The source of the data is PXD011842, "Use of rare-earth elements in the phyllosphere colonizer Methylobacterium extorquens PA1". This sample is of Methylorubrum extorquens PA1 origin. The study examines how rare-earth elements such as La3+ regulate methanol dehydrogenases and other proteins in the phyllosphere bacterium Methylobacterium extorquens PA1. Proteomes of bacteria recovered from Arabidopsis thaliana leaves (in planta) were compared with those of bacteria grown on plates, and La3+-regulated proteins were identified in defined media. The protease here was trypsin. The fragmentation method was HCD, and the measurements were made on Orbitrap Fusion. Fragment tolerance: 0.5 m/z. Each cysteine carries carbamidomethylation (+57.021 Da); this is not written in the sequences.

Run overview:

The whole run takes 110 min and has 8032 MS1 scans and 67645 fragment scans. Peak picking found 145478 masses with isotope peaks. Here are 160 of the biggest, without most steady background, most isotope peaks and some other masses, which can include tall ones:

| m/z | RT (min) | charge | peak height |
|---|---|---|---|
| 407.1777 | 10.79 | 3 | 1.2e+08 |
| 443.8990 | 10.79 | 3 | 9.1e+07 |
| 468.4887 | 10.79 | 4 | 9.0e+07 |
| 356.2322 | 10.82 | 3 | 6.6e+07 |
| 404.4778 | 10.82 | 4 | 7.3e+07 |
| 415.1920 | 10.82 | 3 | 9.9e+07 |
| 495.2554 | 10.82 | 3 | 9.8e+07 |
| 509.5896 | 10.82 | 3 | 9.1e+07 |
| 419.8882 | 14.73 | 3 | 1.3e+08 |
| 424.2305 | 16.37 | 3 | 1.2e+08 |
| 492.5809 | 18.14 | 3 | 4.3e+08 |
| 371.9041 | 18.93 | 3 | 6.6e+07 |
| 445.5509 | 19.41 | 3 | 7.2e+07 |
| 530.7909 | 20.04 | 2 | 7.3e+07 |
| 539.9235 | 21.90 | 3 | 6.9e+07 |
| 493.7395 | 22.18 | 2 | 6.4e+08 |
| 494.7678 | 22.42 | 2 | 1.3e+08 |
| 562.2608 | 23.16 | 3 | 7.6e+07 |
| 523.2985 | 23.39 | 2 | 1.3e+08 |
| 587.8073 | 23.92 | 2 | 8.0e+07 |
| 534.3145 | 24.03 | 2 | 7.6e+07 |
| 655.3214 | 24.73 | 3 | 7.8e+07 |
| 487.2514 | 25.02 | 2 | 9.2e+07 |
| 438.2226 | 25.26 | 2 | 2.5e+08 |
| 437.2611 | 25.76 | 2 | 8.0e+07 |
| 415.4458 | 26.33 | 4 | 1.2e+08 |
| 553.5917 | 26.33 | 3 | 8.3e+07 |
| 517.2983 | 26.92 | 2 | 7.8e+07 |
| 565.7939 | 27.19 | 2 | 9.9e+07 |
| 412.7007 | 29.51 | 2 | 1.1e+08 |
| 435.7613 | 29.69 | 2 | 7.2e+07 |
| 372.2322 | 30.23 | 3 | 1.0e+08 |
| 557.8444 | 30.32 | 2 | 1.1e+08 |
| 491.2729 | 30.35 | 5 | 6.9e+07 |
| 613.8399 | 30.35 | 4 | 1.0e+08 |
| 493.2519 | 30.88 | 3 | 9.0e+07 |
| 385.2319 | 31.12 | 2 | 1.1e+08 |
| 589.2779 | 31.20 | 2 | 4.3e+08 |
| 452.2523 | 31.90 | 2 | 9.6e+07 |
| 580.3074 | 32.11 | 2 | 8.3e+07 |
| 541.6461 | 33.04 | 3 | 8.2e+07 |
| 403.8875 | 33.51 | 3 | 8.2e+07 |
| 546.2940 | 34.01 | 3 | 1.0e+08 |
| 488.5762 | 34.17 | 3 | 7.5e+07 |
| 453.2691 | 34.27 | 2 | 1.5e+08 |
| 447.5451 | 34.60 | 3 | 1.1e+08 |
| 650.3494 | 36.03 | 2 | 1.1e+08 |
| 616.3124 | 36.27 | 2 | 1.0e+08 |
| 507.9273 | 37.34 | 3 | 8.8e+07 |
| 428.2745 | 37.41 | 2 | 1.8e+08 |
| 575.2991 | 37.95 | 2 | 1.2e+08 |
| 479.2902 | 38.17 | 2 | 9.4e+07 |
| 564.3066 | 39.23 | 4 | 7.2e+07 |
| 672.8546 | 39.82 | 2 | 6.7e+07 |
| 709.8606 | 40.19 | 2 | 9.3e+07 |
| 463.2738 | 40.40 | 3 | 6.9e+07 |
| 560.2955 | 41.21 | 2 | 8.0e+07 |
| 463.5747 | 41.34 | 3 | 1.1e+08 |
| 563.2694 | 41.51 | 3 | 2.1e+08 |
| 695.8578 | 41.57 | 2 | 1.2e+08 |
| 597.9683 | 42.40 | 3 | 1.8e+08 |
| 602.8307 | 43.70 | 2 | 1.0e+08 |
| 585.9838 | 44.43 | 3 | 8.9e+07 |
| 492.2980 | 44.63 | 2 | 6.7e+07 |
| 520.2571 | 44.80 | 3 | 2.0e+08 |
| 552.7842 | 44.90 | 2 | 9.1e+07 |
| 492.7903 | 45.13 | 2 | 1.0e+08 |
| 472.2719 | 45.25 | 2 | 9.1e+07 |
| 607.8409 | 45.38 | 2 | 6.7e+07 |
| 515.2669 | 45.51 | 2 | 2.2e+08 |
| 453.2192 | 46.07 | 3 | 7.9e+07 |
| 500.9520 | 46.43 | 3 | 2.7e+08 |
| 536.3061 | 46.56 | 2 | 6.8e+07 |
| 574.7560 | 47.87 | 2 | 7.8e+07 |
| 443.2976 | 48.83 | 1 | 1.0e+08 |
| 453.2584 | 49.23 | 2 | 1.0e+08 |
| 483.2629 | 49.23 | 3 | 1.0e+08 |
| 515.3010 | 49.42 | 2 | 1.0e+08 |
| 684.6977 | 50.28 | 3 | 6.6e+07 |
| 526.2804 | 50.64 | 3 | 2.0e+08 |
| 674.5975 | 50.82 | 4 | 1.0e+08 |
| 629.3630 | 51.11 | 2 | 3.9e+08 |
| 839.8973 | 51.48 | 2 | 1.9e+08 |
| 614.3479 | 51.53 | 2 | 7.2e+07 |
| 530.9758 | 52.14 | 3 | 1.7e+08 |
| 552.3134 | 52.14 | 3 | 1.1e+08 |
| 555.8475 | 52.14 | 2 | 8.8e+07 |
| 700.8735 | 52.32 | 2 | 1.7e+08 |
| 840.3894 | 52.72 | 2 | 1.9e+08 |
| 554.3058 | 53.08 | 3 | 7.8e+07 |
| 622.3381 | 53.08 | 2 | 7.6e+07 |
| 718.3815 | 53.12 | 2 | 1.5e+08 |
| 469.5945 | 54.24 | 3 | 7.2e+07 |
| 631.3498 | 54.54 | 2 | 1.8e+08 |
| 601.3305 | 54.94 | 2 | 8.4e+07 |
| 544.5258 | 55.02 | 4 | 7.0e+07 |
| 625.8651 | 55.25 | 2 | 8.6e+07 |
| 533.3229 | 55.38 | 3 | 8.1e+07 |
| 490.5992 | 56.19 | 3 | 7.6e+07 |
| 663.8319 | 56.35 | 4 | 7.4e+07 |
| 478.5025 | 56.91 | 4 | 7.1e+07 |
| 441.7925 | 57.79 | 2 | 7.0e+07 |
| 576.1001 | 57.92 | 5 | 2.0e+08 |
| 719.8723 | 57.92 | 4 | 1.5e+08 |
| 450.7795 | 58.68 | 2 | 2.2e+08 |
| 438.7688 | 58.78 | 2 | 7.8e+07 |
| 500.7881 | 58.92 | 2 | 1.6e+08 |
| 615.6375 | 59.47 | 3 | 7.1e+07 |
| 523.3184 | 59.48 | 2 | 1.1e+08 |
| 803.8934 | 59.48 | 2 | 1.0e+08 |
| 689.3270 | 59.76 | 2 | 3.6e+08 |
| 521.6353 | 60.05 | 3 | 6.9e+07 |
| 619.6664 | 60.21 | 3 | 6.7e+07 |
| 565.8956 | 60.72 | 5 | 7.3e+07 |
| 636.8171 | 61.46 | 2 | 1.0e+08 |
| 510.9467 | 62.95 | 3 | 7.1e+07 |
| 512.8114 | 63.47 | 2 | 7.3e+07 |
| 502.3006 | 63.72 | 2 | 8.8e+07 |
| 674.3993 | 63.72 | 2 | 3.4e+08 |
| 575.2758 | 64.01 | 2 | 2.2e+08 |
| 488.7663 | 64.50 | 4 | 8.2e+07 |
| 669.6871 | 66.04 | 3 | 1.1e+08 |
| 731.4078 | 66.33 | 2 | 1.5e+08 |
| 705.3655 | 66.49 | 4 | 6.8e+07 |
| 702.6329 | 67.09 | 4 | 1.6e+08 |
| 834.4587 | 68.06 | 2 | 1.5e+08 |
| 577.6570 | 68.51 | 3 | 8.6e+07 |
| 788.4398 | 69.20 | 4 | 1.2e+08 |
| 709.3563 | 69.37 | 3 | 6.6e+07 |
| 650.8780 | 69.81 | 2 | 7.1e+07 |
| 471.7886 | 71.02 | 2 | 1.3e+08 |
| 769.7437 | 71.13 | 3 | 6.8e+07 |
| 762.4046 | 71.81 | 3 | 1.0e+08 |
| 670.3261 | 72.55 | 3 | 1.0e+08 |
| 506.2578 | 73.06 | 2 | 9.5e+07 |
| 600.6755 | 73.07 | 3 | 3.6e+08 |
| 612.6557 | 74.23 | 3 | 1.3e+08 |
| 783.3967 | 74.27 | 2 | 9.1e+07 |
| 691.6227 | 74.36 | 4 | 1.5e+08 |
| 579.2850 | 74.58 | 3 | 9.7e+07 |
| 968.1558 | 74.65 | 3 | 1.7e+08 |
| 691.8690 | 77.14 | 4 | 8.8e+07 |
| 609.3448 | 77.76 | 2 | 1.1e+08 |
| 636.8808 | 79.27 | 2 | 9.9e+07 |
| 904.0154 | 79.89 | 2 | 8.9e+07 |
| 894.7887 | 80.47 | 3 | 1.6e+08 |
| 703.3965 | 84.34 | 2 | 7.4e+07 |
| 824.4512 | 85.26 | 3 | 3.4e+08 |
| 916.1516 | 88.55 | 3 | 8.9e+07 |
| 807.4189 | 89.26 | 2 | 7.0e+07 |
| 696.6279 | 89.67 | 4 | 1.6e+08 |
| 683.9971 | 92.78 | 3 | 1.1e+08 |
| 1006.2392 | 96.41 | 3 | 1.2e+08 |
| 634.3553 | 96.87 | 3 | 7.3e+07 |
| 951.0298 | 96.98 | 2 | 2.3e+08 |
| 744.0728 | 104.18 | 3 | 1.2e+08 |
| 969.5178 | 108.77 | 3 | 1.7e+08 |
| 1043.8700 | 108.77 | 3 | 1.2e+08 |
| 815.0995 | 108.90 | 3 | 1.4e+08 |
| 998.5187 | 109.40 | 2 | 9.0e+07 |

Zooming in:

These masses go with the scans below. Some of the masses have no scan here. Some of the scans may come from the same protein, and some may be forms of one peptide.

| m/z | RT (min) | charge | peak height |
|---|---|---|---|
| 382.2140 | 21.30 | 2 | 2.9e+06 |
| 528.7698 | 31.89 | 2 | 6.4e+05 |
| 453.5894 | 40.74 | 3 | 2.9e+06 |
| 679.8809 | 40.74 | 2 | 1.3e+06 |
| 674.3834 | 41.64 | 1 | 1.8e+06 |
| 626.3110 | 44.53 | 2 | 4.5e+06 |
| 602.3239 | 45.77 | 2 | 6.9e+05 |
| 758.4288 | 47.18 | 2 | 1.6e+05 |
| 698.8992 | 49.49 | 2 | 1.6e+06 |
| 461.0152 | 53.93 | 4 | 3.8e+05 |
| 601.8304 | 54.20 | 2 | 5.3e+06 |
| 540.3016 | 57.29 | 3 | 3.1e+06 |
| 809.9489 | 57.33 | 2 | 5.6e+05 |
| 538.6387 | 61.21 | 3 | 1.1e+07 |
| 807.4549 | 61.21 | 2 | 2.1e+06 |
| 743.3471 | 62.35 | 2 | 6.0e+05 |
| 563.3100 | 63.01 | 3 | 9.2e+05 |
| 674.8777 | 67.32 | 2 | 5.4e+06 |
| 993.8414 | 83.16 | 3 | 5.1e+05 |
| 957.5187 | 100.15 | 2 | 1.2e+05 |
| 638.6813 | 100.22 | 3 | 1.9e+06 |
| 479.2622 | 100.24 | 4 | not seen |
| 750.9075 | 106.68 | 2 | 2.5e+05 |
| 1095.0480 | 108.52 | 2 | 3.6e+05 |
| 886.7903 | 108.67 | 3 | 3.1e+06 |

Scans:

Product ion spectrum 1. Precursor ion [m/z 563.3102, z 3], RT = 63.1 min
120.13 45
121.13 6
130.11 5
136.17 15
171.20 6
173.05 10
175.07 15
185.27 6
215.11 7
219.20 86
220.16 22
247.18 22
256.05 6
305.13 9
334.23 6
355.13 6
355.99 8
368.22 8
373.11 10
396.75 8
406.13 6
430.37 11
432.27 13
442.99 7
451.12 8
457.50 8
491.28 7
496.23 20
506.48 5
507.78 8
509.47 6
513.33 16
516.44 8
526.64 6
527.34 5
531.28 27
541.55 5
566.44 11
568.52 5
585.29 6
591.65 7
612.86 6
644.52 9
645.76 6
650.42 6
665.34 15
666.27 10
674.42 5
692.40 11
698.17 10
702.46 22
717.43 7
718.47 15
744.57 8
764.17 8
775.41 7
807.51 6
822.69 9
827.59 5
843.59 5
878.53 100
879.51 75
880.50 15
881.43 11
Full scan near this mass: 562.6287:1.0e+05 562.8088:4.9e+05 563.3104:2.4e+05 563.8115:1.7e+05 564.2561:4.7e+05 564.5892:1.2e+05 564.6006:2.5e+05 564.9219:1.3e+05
Fragment matches: 878.53 is y8; 531.28 is y5; 496.23 is b5-NH3; 513.33 is b5; 175.07 is y1; 136.17 is Imm-Y; 432.27 is b9-H2O²⁺; 430.37 is y4; 373.11 is y3; 698.17 is b14-H2O²⁺; 644.52 is y6; 396.75 is b8-H2O²⁺; 807.51 is y7; 171.20 is b3²⁺; 674.42 is y13²⁺
Candidate peptides: {"RALDGPLSAYLTGPTR": "near certain, 99%"}
From: Uncharacterized protein (Mchl_4667, B7KQ48, Methylorubrum extorquens)

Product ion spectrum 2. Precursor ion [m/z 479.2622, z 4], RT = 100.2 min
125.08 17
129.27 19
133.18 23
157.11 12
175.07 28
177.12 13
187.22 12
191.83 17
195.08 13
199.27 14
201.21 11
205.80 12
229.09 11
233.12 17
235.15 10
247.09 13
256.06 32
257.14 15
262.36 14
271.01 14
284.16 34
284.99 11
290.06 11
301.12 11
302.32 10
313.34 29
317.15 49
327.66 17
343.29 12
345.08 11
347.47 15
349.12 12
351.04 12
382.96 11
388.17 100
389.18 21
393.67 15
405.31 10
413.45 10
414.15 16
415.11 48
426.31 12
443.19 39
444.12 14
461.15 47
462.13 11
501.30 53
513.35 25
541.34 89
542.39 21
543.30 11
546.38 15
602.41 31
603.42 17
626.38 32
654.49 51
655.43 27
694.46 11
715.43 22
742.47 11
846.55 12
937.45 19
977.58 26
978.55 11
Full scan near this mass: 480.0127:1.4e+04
Fragment matches: 388.17 is y4; 541.34 is b5; 501.30 is y5; 654.49 is b6; 317.15 is y3; 626.38 is a6; 602.41 is y6; 175.07 is y1; 655.43 is b6+i; 977.58 is y9; 715.43 is y7; 389.18 is y4+i; 542.39 is b5+i; 937.45 is b8; 327.66 is b6²⁺; 846.55 is y8; 157.11 is y1-H2O or b3²⁺; 205.80 is b4²⁺; 978.55 is y9+i; 229.09 is y2-NH3
Candidate peptides: {"GRVPMLPWMMLTLAAAR": "near certain, 99%"}
From: CoA ester lyase (BK022_19255, A0A1S1P2F1, Methylorubrum extorquens)

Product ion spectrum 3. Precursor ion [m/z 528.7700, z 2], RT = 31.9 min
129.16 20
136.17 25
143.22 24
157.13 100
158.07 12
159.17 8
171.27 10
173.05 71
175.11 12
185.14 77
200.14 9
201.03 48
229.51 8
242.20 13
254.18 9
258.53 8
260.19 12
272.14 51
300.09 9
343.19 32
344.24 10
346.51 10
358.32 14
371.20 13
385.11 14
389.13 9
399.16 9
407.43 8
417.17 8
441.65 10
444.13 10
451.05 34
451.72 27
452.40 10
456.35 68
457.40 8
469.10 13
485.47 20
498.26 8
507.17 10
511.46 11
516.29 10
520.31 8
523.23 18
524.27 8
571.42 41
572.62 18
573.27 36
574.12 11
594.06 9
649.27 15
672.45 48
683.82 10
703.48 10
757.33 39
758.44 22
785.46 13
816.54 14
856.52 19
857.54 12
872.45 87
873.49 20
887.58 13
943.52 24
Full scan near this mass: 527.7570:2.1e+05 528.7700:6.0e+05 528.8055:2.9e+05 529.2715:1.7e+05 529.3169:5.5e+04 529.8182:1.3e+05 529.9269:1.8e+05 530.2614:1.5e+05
Fragment matches: 157.13 is a2; 872.45 is y8; 185.14 is b2; 456.35 is y4; 272.14 is a3; 571.42 is y5; 757.33 is y7; 343.19 is y3; 943.52 is y9; 758.44 is y7+i; 873.49 is y8+i; 175.11 is y1; 300.09 is b3; 457.40 is y4+i
Candidate peptides: {"LADGEDLPAR": "near certain, 98%"}
From: 6-phosphogluconolactonase (pgl, A0AAX3WF88, Methylorubrum extorquens)

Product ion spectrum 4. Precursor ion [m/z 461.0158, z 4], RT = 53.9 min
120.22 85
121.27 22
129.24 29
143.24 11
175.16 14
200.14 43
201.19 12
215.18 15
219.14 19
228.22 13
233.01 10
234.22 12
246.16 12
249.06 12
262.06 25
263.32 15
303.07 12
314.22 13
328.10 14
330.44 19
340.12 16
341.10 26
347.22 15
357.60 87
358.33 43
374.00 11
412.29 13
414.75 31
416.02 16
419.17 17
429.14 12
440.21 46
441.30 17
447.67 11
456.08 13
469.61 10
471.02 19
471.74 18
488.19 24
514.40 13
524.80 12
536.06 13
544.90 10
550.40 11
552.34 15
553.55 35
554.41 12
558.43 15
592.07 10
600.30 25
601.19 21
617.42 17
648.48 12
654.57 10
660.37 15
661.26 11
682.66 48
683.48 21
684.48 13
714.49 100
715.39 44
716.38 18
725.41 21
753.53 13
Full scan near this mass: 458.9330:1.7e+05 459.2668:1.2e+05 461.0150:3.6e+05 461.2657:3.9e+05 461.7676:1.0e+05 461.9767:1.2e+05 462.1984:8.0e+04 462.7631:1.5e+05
Fragment matches: 714.49 is y6; 120.22 is Imm-F; 682.66 is b6; 440.21 is b4; 715.39 is y6+i; 200.14 is a2; 553.55 is b5; 341.10 is b3; 488.19 is y4; 683.48 is b6+i; 441.30 is b4+i; 617.42 is y5; 175.16 is y1; 753.53 is b7; 228.22 is b2; 303.07 is y2; 554.41 is b5+i; 544.90 is y9²⁺
Candidate peptides: {"ARLVIEAFNLPENAKR": "near certain, 99%"}
From: CoA ester lyase (BK022_19255, A0A1S1P2F1, Methylorubrum extorquens)

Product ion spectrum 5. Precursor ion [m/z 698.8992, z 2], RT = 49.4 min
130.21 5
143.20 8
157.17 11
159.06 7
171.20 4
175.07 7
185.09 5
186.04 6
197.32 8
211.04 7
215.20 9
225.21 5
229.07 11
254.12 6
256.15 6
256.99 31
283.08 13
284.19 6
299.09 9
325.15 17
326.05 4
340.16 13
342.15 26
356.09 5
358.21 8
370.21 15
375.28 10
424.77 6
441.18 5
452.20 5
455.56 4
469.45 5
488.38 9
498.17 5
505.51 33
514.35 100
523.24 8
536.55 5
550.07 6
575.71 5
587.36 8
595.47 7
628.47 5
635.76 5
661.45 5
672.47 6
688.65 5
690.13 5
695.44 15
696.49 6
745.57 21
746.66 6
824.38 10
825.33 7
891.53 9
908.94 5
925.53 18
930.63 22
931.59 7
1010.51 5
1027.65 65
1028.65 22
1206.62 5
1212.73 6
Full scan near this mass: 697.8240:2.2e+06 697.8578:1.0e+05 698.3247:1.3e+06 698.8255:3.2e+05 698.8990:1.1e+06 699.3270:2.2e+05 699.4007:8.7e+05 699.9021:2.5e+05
Fragment matches: 514.35 is y10²⁺; 1027.65 is y10; 505.51 is y10-H2O²⁺; 1028.65 is y10+i; 930.63 is y9; 745.57 is y7; 370.21 is b5; 157.17 is a2 or y1-H2O; 375.28 is y3; 488.38 is y4; 299.09 is b4; 891.53 is b11-H2O; 587.36 is y5; 358.21 is y3-NH3; 931.59 is y9+i; 175.07 is y1; 1212.73 is y13; 746.66 is y7+i; 256.15 is y2-H2O; 1010.51 is y10-NH3; 185.09 is b2; 225.21 is b3-NH3; 690.13 is prec-H2O²⁺
Candidate peptides: {"ALGGAPGQGTVLTVR": "near certain, 99%"}
From: Uncharacterized protein (Mchl_4667, B7KQ48, Methylorubrum extorquens)

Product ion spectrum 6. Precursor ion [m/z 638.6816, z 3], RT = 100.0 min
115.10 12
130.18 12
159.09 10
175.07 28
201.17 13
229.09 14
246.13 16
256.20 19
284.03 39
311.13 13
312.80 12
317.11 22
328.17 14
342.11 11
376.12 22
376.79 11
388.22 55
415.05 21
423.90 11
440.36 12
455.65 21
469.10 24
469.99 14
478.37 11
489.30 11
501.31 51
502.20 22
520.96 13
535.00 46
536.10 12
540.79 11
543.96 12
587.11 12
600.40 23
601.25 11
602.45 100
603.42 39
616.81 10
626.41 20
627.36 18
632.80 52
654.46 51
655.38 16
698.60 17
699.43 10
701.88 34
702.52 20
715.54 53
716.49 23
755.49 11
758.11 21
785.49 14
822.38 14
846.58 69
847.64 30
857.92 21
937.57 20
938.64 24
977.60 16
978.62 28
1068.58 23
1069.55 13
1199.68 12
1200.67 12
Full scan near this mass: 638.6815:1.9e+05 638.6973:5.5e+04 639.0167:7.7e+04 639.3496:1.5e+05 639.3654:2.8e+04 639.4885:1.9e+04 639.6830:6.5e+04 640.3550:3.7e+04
Same neutral mass as scan 2, in a different charge state and at about the same time. The peaks in common include that scan's y1, y3, y4, y5, y6, y7, y8 and y9.
Fragment matches: 602.45 is y6; 846.58 is y8; 388.22 is y4; 715.54 is y7; 632.80 is prec-H2O³⁺; 501.31 is y5; 654.46 is b6; 535.00 is b9²⁺; 603.42 is y6+i; 847.64 is y8+i; 175.07 is y1; 1068.58 is b9; 716.49 is y7+i; 600.40 is b10²⁺; 317.11 is y3; 502.20 is y5+i; 937.57 is b8; 626.41 is a6; 977.60 is y9; 655.38 is b6+i; 246.13 is y2; 229.09 is y2-NH3; 1069.55 is b9+i; 1199.68 is b10; 423.90 is y8²⁺; 489.30 is y9²⁺; 159.09 is Imm-W
Candidate peptides: {"GRVPMLPWMMLTLAAAR": "near certain, 99%"}
From: CoA ester lyase (BK022_19255, A0A1S1P2F1, Methylorubrum extorquens)

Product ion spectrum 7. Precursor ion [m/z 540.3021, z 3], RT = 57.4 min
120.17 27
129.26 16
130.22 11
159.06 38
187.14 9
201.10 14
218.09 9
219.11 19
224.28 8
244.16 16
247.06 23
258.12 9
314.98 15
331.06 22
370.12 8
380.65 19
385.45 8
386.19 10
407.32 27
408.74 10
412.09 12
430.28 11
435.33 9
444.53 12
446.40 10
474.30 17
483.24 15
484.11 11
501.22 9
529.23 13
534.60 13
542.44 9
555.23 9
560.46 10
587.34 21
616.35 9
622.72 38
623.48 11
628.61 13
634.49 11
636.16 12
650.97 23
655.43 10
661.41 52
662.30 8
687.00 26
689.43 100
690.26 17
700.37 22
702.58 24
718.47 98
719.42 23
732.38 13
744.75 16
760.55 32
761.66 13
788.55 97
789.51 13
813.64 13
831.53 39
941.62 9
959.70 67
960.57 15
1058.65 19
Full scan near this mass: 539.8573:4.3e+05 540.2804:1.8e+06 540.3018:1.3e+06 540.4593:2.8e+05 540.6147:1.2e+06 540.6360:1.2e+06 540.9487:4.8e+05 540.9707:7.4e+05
Fragment matches: 689.43 is b6; 718.47 is y7; 788.55 is b7; 661.41 is y6; 831.53 is y8; 120.17 is Imm-F; 719.42 is y7+i; 587.34 is b11²⁺; 690.26 is b6+i; 534.60 is prec-H2O³⁺; 789.51 is b7+i; 446.40 is y4; 560.46 is y5; 218.09 is y2; 542.44 is b5 or y5-H2O; 662.30 is y6+i
Candidate peptides: {"NRLTGFVLGTNDLAK": "near certain, 99%"}
From: CoA ester lyase (BK022_19255, A0A1S1P2F1, Methylorubrum extorquens)

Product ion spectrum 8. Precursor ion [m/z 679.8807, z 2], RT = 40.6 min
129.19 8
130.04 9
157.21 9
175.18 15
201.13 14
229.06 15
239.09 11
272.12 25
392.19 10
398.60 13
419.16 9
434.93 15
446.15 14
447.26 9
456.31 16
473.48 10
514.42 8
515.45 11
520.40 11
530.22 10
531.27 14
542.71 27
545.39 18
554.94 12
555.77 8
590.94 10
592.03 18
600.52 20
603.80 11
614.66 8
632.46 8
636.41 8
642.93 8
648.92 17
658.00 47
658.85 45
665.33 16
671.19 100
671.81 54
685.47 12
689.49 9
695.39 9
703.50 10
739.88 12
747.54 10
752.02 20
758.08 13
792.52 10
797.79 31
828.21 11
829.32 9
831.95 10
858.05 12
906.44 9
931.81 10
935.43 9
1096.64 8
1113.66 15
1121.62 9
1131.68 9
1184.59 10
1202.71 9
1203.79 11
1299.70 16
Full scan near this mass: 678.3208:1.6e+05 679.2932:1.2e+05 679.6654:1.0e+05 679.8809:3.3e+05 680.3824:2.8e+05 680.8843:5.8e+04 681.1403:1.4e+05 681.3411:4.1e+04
Fragment matches: 671.19 is prec-H2O²⁺; 671.81 is prec-NH3²⁺; 1113.66 is b10; 175.18 is y1; 531.27 is y5; 747.54 is y7; 1184.59 is b11; 1202.71 is y11; 157.21 is y1-H2O; 1131.68 is y10; 129.19 is a1; 1096.64 is b10-NH3; 514.42 is y5-NH3
Candidate peptides: {"RAVVWSETIAAR": "near certain, 99%"}
From: CoA ester lyase (BK022_19255, A0A1S1P2F1, Methylorubrum extorquens)

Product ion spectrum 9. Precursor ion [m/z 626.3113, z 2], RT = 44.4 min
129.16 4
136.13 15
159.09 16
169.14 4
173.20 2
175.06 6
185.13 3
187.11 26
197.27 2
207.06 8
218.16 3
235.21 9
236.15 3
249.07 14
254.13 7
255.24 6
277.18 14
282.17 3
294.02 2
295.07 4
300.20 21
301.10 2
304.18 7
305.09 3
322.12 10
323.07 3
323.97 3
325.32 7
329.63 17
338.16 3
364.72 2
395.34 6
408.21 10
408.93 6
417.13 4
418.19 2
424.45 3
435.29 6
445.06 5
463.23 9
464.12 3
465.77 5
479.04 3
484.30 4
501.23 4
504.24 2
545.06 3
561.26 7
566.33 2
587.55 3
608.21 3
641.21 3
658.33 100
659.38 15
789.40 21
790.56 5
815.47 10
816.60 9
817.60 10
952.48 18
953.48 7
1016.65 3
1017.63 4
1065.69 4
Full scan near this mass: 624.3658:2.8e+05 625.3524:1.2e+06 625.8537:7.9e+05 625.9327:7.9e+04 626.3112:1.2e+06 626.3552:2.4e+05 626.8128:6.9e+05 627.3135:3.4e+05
Fragment matches: 658.33 is y6; 187.11 is b2; 300.20 is b3; 789.40 is y7; 952.48 is y8; 329.63 is y6²⁺; 159.09 is a2; 659.38 is y6+i; 136.13 is Imm-Y; 463.23 is b4; 953.48 is y8+i; 561.26 is y5; 435.29 is a4; 175.06 is y1; 395.34 is y7²⁺; 790.56 is y7+i; 169.14 is b2-H2O; 417.13 is y3; 282.17 is b3-H2O; 464.12 is b4+i; 641.21 is y6-NH3; 504.24 is y4; 566.33 is a5
Candidate peptides: {"SVLYMPGSNQR": "near certain, 99%"}
From: CoA ester lyase (BK022_19255, A0A1S1P2F1, Methylorubrum extorquens)

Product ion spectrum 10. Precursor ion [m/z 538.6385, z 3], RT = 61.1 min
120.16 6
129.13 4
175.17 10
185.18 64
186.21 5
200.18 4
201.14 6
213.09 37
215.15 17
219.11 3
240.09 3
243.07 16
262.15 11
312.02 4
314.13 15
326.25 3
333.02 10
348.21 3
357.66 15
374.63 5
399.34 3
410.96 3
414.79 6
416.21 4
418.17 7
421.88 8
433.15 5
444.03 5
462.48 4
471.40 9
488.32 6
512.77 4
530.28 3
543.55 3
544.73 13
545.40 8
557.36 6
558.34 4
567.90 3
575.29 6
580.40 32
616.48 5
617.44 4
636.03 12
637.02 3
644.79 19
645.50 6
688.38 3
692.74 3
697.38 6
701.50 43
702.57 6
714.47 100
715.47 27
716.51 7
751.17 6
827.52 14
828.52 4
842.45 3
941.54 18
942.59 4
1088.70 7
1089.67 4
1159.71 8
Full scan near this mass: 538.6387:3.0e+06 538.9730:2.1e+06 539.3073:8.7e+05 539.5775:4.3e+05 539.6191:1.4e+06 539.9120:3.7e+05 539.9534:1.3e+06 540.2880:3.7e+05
Relative to scan 4, the neutral mass is about 227.14 Da lighter. Shared peaks include that scan's y1, y4, y6 and y9²⁺. Moved by the same mass: scan 4's b4 to 213.09 (b2 here), b5 to 326.25 (b3 here).
Fragment matches: 714.47 is y6; 185.18 is a2; 701.50 is y12²⁺; 213.09 is b2; 580.40 is y10²⁺; 715.47 is y6+i; 644.79 is y11²⁺; 941.54 is y8; 357.66 is y6²⁺ or y9-H2O³⁺; 827.52 is y7; 544.73 is y9²⁺; 636.03 is y11-H2O²⁺; 175.17 is y1; 471.40 is y8²⁺; 1159.71 is y10; 1088.70 is y9; 488.32 is y4; 120.16 is Imm-F; 751.17 is y13²⁺; 697.38 is y6-NH3; 1089.67 is y9+i; 942.59 is y8+i; 828.52 is y7+i; 326.25 is b3
Candidate peptides: {"LVIEAFNLPENAKR": "near certain, 99%"}
From: CoA ester lyase (BK022_19255, A0A1S1P2F1, Methylorubrum extorquens)

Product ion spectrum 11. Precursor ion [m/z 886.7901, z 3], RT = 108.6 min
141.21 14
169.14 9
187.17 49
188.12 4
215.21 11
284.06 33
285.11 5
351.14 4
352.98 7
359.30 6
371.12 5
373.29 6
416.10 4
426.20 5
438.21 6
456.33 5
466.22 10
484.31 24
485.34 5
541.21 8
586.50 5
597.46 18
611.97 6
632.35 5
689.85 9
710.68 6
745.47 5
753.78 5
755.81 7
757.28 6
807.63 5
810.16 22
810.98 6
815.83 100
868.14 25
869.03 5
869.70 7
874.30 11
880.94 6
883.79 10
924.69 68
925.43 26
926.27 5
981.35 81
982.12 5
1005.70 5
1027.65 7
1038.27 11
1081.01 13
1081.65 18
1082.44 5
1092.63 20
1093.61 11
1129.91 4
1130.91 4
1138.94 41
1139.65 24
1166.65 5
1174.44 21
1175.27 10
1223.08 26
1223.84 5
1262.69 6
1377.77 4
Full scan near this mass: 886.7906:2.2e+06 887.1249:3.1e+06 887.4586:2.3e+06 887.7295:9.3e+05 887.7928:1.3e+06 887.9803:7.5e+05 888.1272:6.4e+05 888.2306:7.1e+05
Fragment matches: 815.83 is y22³⁺; 981.35 is y17²⁺; 924.69 is y16²⁺ or b9; 187.17 is a2; 1138.94 is y20²⁺; 284.06 is a3; 1223.08 is y22²⁺; 868.14 is y15²⁺; 1174.44 is y21²⁺; 1092.63 is y9; 1081.01 is y19²⁺; 874.30 is y7; 215.21 is b2; 1093.61 is y9+i; 880.94 is prec-H2O³⁺; 1262.69 is y11; 373.29 is y6²⁺; 359.30 is y3; 745.47 is y6; 1005.70 is y8; 1377.77 is y12
Candidate peptides: {"TLPADSLILDLEDAVSMEEKELAR": "near certain, 99%"}
From: CoA ester lyase (BK022_19255, A0A1S1P2F1, Methylorubrum extorquens)

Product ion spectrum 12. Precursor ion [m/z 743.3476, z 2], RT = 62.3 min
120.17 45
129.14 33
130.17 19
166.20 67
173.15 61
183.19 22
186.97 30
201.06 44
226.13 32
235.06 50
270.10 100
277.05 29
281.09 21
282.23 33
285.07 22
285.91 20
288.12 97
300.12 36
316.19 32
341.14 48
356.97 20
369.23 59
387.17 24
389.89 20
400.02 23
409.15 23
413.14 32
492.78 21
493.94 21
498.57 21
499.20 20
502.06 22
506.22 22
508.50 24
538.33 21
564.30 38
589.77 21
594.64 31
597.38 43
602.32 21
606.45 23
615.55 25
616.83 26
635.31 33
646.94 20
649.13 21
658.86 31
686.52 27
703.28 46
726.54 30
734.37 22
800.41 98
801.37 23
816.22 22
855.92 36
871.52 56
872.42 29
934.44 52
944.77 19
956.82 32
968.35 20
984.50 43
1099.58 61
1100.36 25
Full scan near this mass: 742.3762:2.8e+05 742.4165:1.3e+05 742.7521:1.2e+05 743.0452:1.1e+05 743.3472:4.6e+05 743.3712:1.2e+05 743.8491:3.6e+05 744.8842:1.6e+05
Fragment matches: 270.10 is b3-H2O; 800.41 is y7; 288.12 is b3; 166.20 is y1; 1099.58 is y10; 369.23 is b4-H2O; 871.52 is y8; 703.28 is y6; 120.17 is Imm-F; 597.38 is b6-H2O; 984.50 is y9; 872.42 is y8+i; 686.52 is b7; 387.17 is b4; 801.37 is y7+i; 734.37 is prec-H2O²⁺; 492.78 is y9²⁺
Candidate peptides: {"ADTVDLAPHAEAEF": "near certain, 99%"}
From: Uncharacterized protein (BK022_13130, A0A1S1P6T1, Methylorubrum extorquens)

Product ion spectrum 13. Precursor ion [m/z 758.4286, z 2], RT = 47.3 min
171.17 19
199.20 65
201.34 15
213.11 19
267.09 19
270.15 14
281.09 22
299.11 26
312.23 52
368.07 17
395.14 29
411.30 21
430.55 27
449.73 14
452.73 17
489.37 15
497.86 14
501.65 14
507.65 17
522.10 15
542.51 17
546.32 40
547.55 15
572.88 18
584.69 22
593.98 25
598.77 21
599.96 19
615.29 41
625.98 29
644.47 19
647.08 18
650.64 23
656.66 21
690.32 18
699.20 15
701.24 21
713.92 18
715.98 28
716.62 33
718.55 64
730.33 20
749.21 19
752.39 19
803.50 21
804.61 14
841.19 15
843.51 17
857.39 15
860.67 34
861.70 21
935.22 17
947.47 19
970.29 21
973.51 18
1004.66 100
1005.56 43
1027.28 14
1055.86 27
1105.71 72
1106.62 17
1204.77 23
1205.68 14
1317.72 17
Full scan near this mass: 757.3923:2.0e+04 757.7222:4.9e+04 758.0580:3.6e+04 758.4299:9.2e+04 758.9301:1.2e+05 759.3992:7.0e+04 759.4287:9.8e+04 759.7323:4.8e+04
Fragment matches: 1004.66 is y12; 1105.71 is y13; 199.20 is b2; 312.23 is b3; 1005.56 is y12+i; 546.32 is y6; 860.67 is y10; 716.62 is y8; 1204.77 is y14; 803.50 is y9; 861.70 is y10+i; 411.30 is b4; 656.66 is b7; 171.17 is a2; 947.47 is y11; 843.51 is y10-NH3; 1106.62 is y13+i; 1317.72 is y15; 489.37 is y5; 857.39 is b10; 1205.68 is y14+i; 804.61 is y9+i
Candidate peptides: {"VVIVTGSGSGIGAATAR": "near certain, 99%"}
From: SDR family oxidoreductase (KEC54_07635, A0AAX3WIL1, Methylorubrum extorquens)

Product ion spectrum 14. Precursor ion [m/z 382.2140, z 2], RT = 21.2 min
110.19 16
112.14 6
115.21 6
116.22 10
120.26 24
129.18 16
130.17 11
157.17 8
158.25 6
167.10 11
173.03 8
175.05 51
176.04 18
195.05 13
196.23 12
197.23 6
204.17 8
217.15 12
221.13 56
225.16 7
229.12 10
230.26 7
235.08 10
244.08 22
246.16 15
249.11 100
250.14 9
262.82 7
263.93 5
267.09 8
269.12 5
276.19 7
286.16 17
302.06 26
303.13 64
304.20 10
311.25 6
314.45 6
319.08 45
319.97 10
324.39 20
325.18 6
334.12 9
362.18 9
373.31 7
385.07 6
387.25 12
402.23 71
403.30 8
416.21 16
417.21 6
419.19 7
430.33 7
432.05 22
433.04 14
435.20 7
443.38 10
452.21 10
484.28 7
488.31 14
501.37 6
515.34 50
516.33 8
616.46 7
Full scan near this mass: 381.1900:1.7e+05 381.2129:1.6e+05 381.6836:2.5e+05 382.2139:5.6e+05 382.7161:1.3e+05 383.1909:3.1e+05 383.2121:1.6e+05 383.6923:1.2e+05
Fragment matches: 249.11 is b2; 402.23 is y4; 221.13 is a2; 175.05 is y1; 515.34 is y5; 110.19 is Imm-H; 246.16 is y2; 229.12 is y2-NH3; 362.18 is b3; 334.12 is a3; 516.33 is y5+i; 403.30 is y4+i; 157.17 is y1-H2O; 373.31 is prec-H2O²⁺; 419.19 is b4; 112.14 is b1
Candidate peptides: {"[Gln->pyro-Glu]-QHIGVAR": "near certain, 99%"}
From: CoA ester lyase (BK022_19255, A0A1S1P2F1, Methylorubrum extorquens)

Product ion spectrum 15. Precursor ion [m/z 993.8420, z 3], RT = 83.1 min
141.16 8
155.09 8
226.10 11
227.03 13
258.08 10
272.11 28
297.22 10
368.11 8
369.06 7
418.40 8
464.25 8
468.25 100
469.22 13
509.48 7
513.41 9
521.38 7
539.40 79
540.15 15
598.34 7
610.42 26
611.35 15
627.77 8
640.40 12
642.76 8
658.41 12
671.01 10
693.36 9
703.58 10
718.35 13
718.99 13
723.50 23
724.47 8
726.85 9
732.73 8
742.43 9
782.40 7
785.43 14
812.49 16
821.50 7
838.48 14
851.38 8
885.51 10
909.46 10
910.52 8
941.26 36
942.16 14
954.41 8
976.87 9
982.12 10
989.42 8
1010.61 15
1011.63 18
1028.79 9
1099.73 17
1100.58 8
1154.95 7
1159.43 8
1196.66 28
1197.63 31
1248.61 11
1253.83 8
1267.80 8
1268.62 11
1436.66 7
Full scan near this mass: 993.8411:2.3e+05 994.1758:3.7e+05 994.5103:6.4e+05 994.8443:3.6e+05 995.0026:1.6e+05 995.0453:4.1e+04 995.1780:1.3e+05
Fragment matches: 468.25 is y4; 539.40 is y5; 272.11 is y2 or a3; 1196.66 is b13; 610.42 is y6; 723.50 is y7; 1099.73 is b12; 812.49 is b18-H2O²⁺; 1010.61 is b11-H2O; 838.48 is y8; 469.22 is y4+i; 658.41 is b7; 640.40 is b7-H2O; 909.46 is y9; 1100.58 is b12+i; 1253.83 is b14; 724.47 is y7+i; 521.38 is y5-H2O
Candidate peptides: {"IADGTLSLAGEAPGYAGPVAGEAADLAAPVPR selected as M+2": "very likely, 90%"}
From: Uncharacterized protein (Mchl_4667, B7KQ48, Methylorubrum extorquens)

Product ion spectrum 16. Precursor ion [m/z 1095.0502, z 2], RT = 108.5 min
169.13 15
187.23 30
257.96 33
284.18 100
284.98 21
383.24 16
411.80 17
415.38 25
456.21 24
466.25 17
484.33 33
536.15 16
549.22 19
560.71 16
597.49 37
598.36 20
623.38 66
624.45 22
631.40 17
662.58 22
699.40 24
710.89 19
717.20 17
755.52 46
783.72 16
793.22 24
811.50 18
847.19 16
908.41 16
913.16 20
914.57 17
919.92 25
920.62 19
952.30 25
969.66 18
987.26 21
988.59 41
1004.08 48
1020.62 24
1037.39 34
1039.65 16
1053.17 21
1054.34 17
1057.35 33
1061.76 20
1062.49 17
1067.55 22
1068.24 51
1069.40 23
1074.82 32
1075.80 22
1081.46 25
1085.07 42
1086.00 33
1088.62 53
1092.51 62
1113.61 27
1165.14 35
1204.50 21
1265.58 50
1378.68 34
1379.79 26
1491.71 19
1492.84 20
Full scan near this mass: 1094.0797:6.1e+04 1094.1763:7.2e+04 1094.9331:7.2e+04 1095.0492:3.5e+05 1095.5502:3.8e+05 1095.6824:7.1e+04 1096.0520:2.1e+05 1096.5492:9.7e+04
Against scan 11, this peptide measures about 469.26 Da lighter. Moved by the same mass: that scan's y8 to 536.15 (y4 here), y9 to 623.38 (y5 here), y11 to 793.22 (y7 here), y12 to 908.41 (y8 here).
Fragment matches: 284.18 is a3; 623.38 is y5; 1265.58 is y11; 1037.39 is y9; 1378.68 is y12; 187.23 is a2; 1379.79 is y12+i; 793.22 is y7; 624.45 is y5+i; 1492.84 is y13+i; 1491.71 is y13; 811.50 is b8; 383.24 is b4; 908.41 is y8; 1039.65 is b10; 536.15 is y4
Candidate peptides: {"TLPADSLILDLEDAVSMEEK": "near certain, 99%"}
From: CoA ester lyase (BK022_19255, A0A1S1P2F1, Methylorubrum extorquens)

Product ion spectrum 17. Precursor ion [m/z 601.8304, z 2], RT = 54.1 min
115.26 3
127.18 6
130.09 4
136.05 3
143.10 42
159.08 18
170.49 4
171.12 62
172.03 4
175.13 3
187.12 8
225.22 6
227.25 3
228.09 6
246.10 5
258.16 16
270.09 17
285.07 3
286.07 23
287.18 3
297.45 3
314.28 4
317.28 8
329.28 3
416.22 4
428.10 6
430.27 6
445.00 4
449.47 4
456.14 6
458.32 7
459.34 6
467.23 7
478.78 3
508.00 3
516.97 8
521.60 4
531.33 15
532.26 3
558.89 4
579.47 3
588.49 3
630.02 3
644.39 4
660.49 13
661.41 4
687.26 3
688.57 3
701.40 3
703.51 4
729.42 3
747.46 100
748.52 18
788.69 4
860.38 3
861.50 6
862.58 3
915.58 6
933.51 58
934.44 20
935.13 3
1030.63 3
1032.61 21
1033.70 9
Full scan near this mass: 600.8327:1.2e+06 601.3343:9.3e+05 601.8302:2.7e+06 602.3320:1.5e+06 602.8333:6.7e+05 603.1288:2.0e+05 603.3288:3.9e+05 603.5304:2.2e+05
Against scan 8, the neutral mass is about 156.10 Da lighter. The peaks in common include that scan's y1, y5 and y7.
Fragment matches: 747.46 is y7; 171.12 is b2; 933.51 is y8; 143.10 is a2; 1032.61 is y9; 934.44 is y8+i; 159.08 is Imm-W; 748.52 is y7+i; 270.09 is b3; 531.33 is y5; 660.49 is y6; 1033.70 is y9+i; 317.28 is y3; 467.23 is y8²⁺; 430.27 is y4; 915.58 is y8-H2O; 228.09 is y2-H2O; 246.10 is y2; 661.41 is y6+i; 644.39 is a6; 175.13 is y1; 532.26 is y5+i; 729.42 is y7-H2O
Candidate peptides: {"AVVWSETIAAR": "near certain, 99%"}
From: CoA ester lyase (BK022_19255, A0A1S1P2F1, Methylorubrum extorquens)

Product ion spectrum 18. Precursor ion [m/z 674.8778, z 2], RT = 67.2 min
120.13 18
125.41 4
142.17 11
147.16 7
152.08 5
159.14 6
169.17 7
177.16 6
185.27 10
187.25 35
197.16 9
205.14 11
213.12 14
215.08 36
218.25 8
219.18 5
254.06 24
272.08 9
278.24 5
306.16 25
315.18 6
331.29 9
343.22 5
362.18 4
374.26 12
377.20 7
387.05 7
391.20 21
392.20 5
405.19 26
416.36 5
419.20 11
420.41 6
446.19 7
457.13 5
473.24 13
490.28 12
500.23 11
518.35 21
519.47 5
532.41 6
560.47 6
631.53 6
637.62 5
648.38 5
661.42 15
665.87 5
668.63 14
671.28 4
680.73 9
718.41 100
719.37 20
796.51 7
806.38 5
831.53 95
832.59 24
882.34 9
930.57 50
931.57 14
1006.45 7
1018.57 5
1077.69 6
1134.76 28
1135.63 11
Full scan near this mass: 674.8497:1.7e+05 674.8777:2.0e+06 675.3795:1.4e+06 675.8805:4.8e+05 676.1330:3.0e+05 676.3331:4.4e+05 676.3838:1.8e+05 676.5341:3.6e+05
Against scan 7, this peptide measures about 270.14 Da lighter. Recurring here: scan 7's y2, y4, y5, y6, y7 and y8. Shifted by that mass: that scan's b6 to 419.20 (b4 here), b7 to 518.35 (b5 here).
Fragment matches: 718.41 is y7; 831.53 is y8; 930.57 is y9; 215.08 is b2; 187.25 is a2; 1134.76 is y11; 832.59 is y8+i; 254.06 is b3-H2O; 391.20 is a4; 518.35 is b5; 719.37 is y7+i; 120.13 is Imm-F; 661.42 is y6; 931.57 is y9+i; 490.28 is a5; 1135.63 is y11+i; 500.23 is b5-H2O; 419.20 is b4; 331.29 is y3; 272.08 is b3; 197.16 is b2-H2O; 218.25 is y2; 446.19 is y4; 147.16 is y1; 560.47 is y5; 631.53 is b6; 1077.69 is y10; 1018.57 is b10; 665.87 is prec-H2O²⁺; 519.47 is b5+i; 416.36 is y8²⁺
Candidate peptides: {"LTGFVLGTNDLAK": "near certain, 99%"}
From: CoA ester lyase (BK022_19255, A0A1S1P2F1, Methylorubrum extorquens)

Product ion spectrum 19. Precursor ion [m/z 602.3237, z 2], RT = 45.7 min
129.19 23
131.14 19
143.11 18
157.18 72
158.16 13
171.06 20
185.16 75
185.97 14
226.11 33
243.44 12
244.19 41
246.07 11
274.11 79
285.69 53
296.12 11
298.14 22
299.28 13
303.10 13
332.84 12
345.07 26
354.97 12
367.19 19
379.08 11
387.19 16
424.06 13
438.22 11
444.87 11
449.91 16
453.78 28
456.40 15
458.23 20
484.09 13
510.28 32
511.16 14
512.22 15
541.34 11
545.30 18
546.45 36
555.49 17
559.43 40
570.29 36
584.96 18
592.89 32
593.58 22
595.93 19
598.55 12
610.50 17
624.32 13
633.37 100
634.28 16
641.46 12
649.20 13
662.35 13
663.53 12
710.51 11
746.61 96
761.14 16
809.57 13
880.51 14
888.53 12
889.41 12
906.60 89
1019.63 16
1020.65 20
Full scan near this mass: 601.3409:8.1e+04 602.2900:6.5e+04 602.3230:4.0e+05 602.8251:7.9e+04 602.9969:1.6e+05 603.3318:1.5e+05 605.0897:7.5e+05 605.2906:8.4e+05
Fragment matches: 633.37 is y7; 746.61 is y8; 906.60 is y9; 274.11 is y6²⁺; 185.16 is b2; 157.18 is a2; 244.19 is y2; 546.45 is y6; 226.11 is y2-H2O; 592.89 is prec-H2O²⁺; 510.28 is y10²⁺; 453.78 is y9²⁺; 345.07 is y3; 129.19 is y1-H2O; 298.14 is b3; 458.23 is b4; 1019.63 is y10; 634.28 is y7+i
Candidate peptides: {"IAICLSGGSTPK": "near certain, 99%"}
From: 6-phosphogluconolactonase (pgl, A0AAX3WF88, Methylorubrum extorquens)

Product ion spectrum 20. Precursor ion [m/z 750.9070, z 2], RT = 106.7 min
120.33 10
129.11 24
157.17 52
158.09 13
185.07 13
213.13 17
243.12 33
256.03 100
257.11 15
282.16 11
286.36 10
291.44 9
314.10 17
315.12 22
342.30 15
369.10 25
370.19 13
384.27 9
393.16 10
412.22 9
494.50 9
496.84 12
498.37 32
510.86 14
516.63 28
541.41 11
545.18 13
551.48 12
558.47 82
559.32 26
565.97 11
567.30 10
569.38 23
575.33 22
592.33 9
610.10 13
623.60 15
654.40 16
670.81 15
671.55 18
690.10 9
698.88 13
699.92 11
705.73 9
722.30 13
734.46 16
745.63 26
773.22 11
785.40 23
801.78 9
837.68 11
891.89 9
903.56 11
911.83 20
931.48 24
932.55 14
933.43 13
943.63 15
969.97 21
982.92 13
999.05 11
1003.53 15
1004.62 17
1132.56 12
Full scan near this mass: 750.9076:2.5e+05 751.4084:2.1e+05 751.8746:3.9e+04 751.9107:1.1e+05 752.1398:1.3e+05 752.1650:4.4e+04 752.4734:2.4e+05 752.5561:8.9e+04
Fragment matches: 256.03 is b2; 558.47 is y5; 157.17 is b1; 498.37 is b4; 559.32 is y5+i; 129.11 is a1 or y1-H2O; 569.38 is b5; 785.40 is y7; 671.55 is y6; 654.40 is y6-NH3; 943.63 is b8; 1003.53 is y9; 623.60 is y11²⁺; 1132.56 is y10; 551.48 is b5-H2O; 541.41 is a5 or y5-NH3; 120.33 is Imm-F
Candidate peptides: {"[Carbamyl]-LVIEAFNLPENAK": "very likely, 90%"}
From: CoA ester lyase (BK022_19255, A0A1S1P2F1, Methylorubrum extorquens)

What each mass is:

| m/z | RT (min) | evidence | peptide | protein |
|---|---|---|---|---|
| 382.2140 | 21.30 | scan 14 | [Gln->pyro-Glu]-QHIGVAR | CoA ester lyase (A0A1S1P2F1) |
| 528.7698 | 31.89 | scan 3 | LADGEDLPAR | pgl |
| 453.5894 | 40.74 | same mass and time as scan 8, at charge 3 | RAVVWSETIAAR | CoA ester lyase (A0A1S1P2F1) |
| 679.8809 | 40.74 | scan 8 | RAVVWSETIAAR | CoA ester lyase (A0A1S1P2F1) |
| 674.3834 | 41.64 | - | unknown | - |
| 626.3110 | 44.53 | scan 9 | SVLYMPGSNQR | CoA ester lyase (A0A1S1P2F1) |
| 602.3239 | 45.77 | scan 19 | IAICLSGGSTPK | pgl |
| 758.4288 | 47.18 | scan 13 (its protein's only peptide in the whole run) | VVIVTGSGSGIGAATAR | SDR family oxidoreductase (A0AAX3WIL1) (rests on one peptide) |
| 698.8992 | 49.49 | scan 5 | ALGGAPGQGTVLTVR | Uncharacterized protein (B7KQ48) |
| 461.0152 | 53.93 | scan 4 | ARLVIEAFNLPENAKR | CoA ester lyase (A0A1S1P2F1) |
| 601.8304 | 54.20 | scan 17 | AVVWSETIAAR | CoA ester lyase (A0A1S1P2F1) |
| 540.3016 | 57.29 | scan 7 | NRLTGFVLGTNDLAK | CoA ester lyase (A0A1S1P2F1) |
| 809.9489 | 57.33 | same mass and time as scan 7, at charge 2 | NRLTGFVLGTNDLAK | CoA ester lyase (A0A1S1P2F1) |
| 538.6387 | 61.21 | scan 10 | LVIEAFNLPENAKR | CoA ester lyase (A0A1S1P2F1) |
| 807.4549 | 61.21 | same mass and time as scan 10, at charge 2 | LVIEAFNLPENAKR | CoA ester lyase (A0A1S1P2F1) |
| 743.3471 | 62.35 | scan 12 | ADTVDLAPHAEAEF | Uncharacterized protein (A0A1S1P6T1) |
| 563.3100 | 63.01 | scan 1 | RALDGPLSAYLTGPTR | Uncharacterized protein (B7KQ48) |
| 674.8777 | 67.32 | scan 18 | LTGFVLGTNDLAK | CoA ester lyase (A0A1S1P2F1) |
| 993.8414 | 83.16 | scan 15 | IADGTLSLAGEAPGYAGPVAGEAADLAAPVPR selected as M+2 | Uncharacterized protein (B7KQ48) |
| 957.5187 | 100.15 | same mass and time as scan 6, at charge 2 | GRVPMLPWMMLTLAAAR | CoA ester lyase (A0A1S1P2F1) |
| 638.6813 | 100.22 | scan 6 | GRVPMLPWMMLTLAAAR | CoA ester lyase (A0A1S1P2F1) |
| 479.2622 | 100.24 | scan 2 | GRVPMLPWMMLTLAAAR | CoA ester lyase (A0A1S1P2F1) |
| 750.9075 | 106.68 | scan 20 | [Carbamyl]-LVIEAFNLPENAK | CoA ester lyase (A0A1S1P2F1) |
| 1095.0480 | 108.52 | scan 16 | TLPADSLILDLEDAVSMEEK | CoA ester lyase (A0A1S1P2F1) |
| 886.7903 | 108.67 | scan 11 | TLPADSLILDLEDAVSMEEKELAR | CoA ester lyase (A0A1S1P2F1) |

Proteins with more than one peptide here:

- Scans 1, 5 and 15: 3 peptides of Uncharacterized protein (Mchl_4667, B7KQ48, Methylorubrum extorquens). These scans cover residues 128-158 and 279-310 of its 381 residues.
- Scans 2, 4, 6, 7, 8, 9, 10, 11, 14, 16, 17, 18 and 20: 12 peptides of CoA ester lyase (BK022_19255, A0A1S1P2F1, Methylorubrum extorquens). These scans cover residues 9-19, 26-49, 147-161, 170-186, 246-261 and 274-292 of its 296 residues.
- Scans 3 and 19: 2 peptides of 6-phosphogluconolactonase (pgl, A0AAX3WF88, Methylorubrum extorquens). These scans cover residues 37-48 and 215-224 of its 243 residues.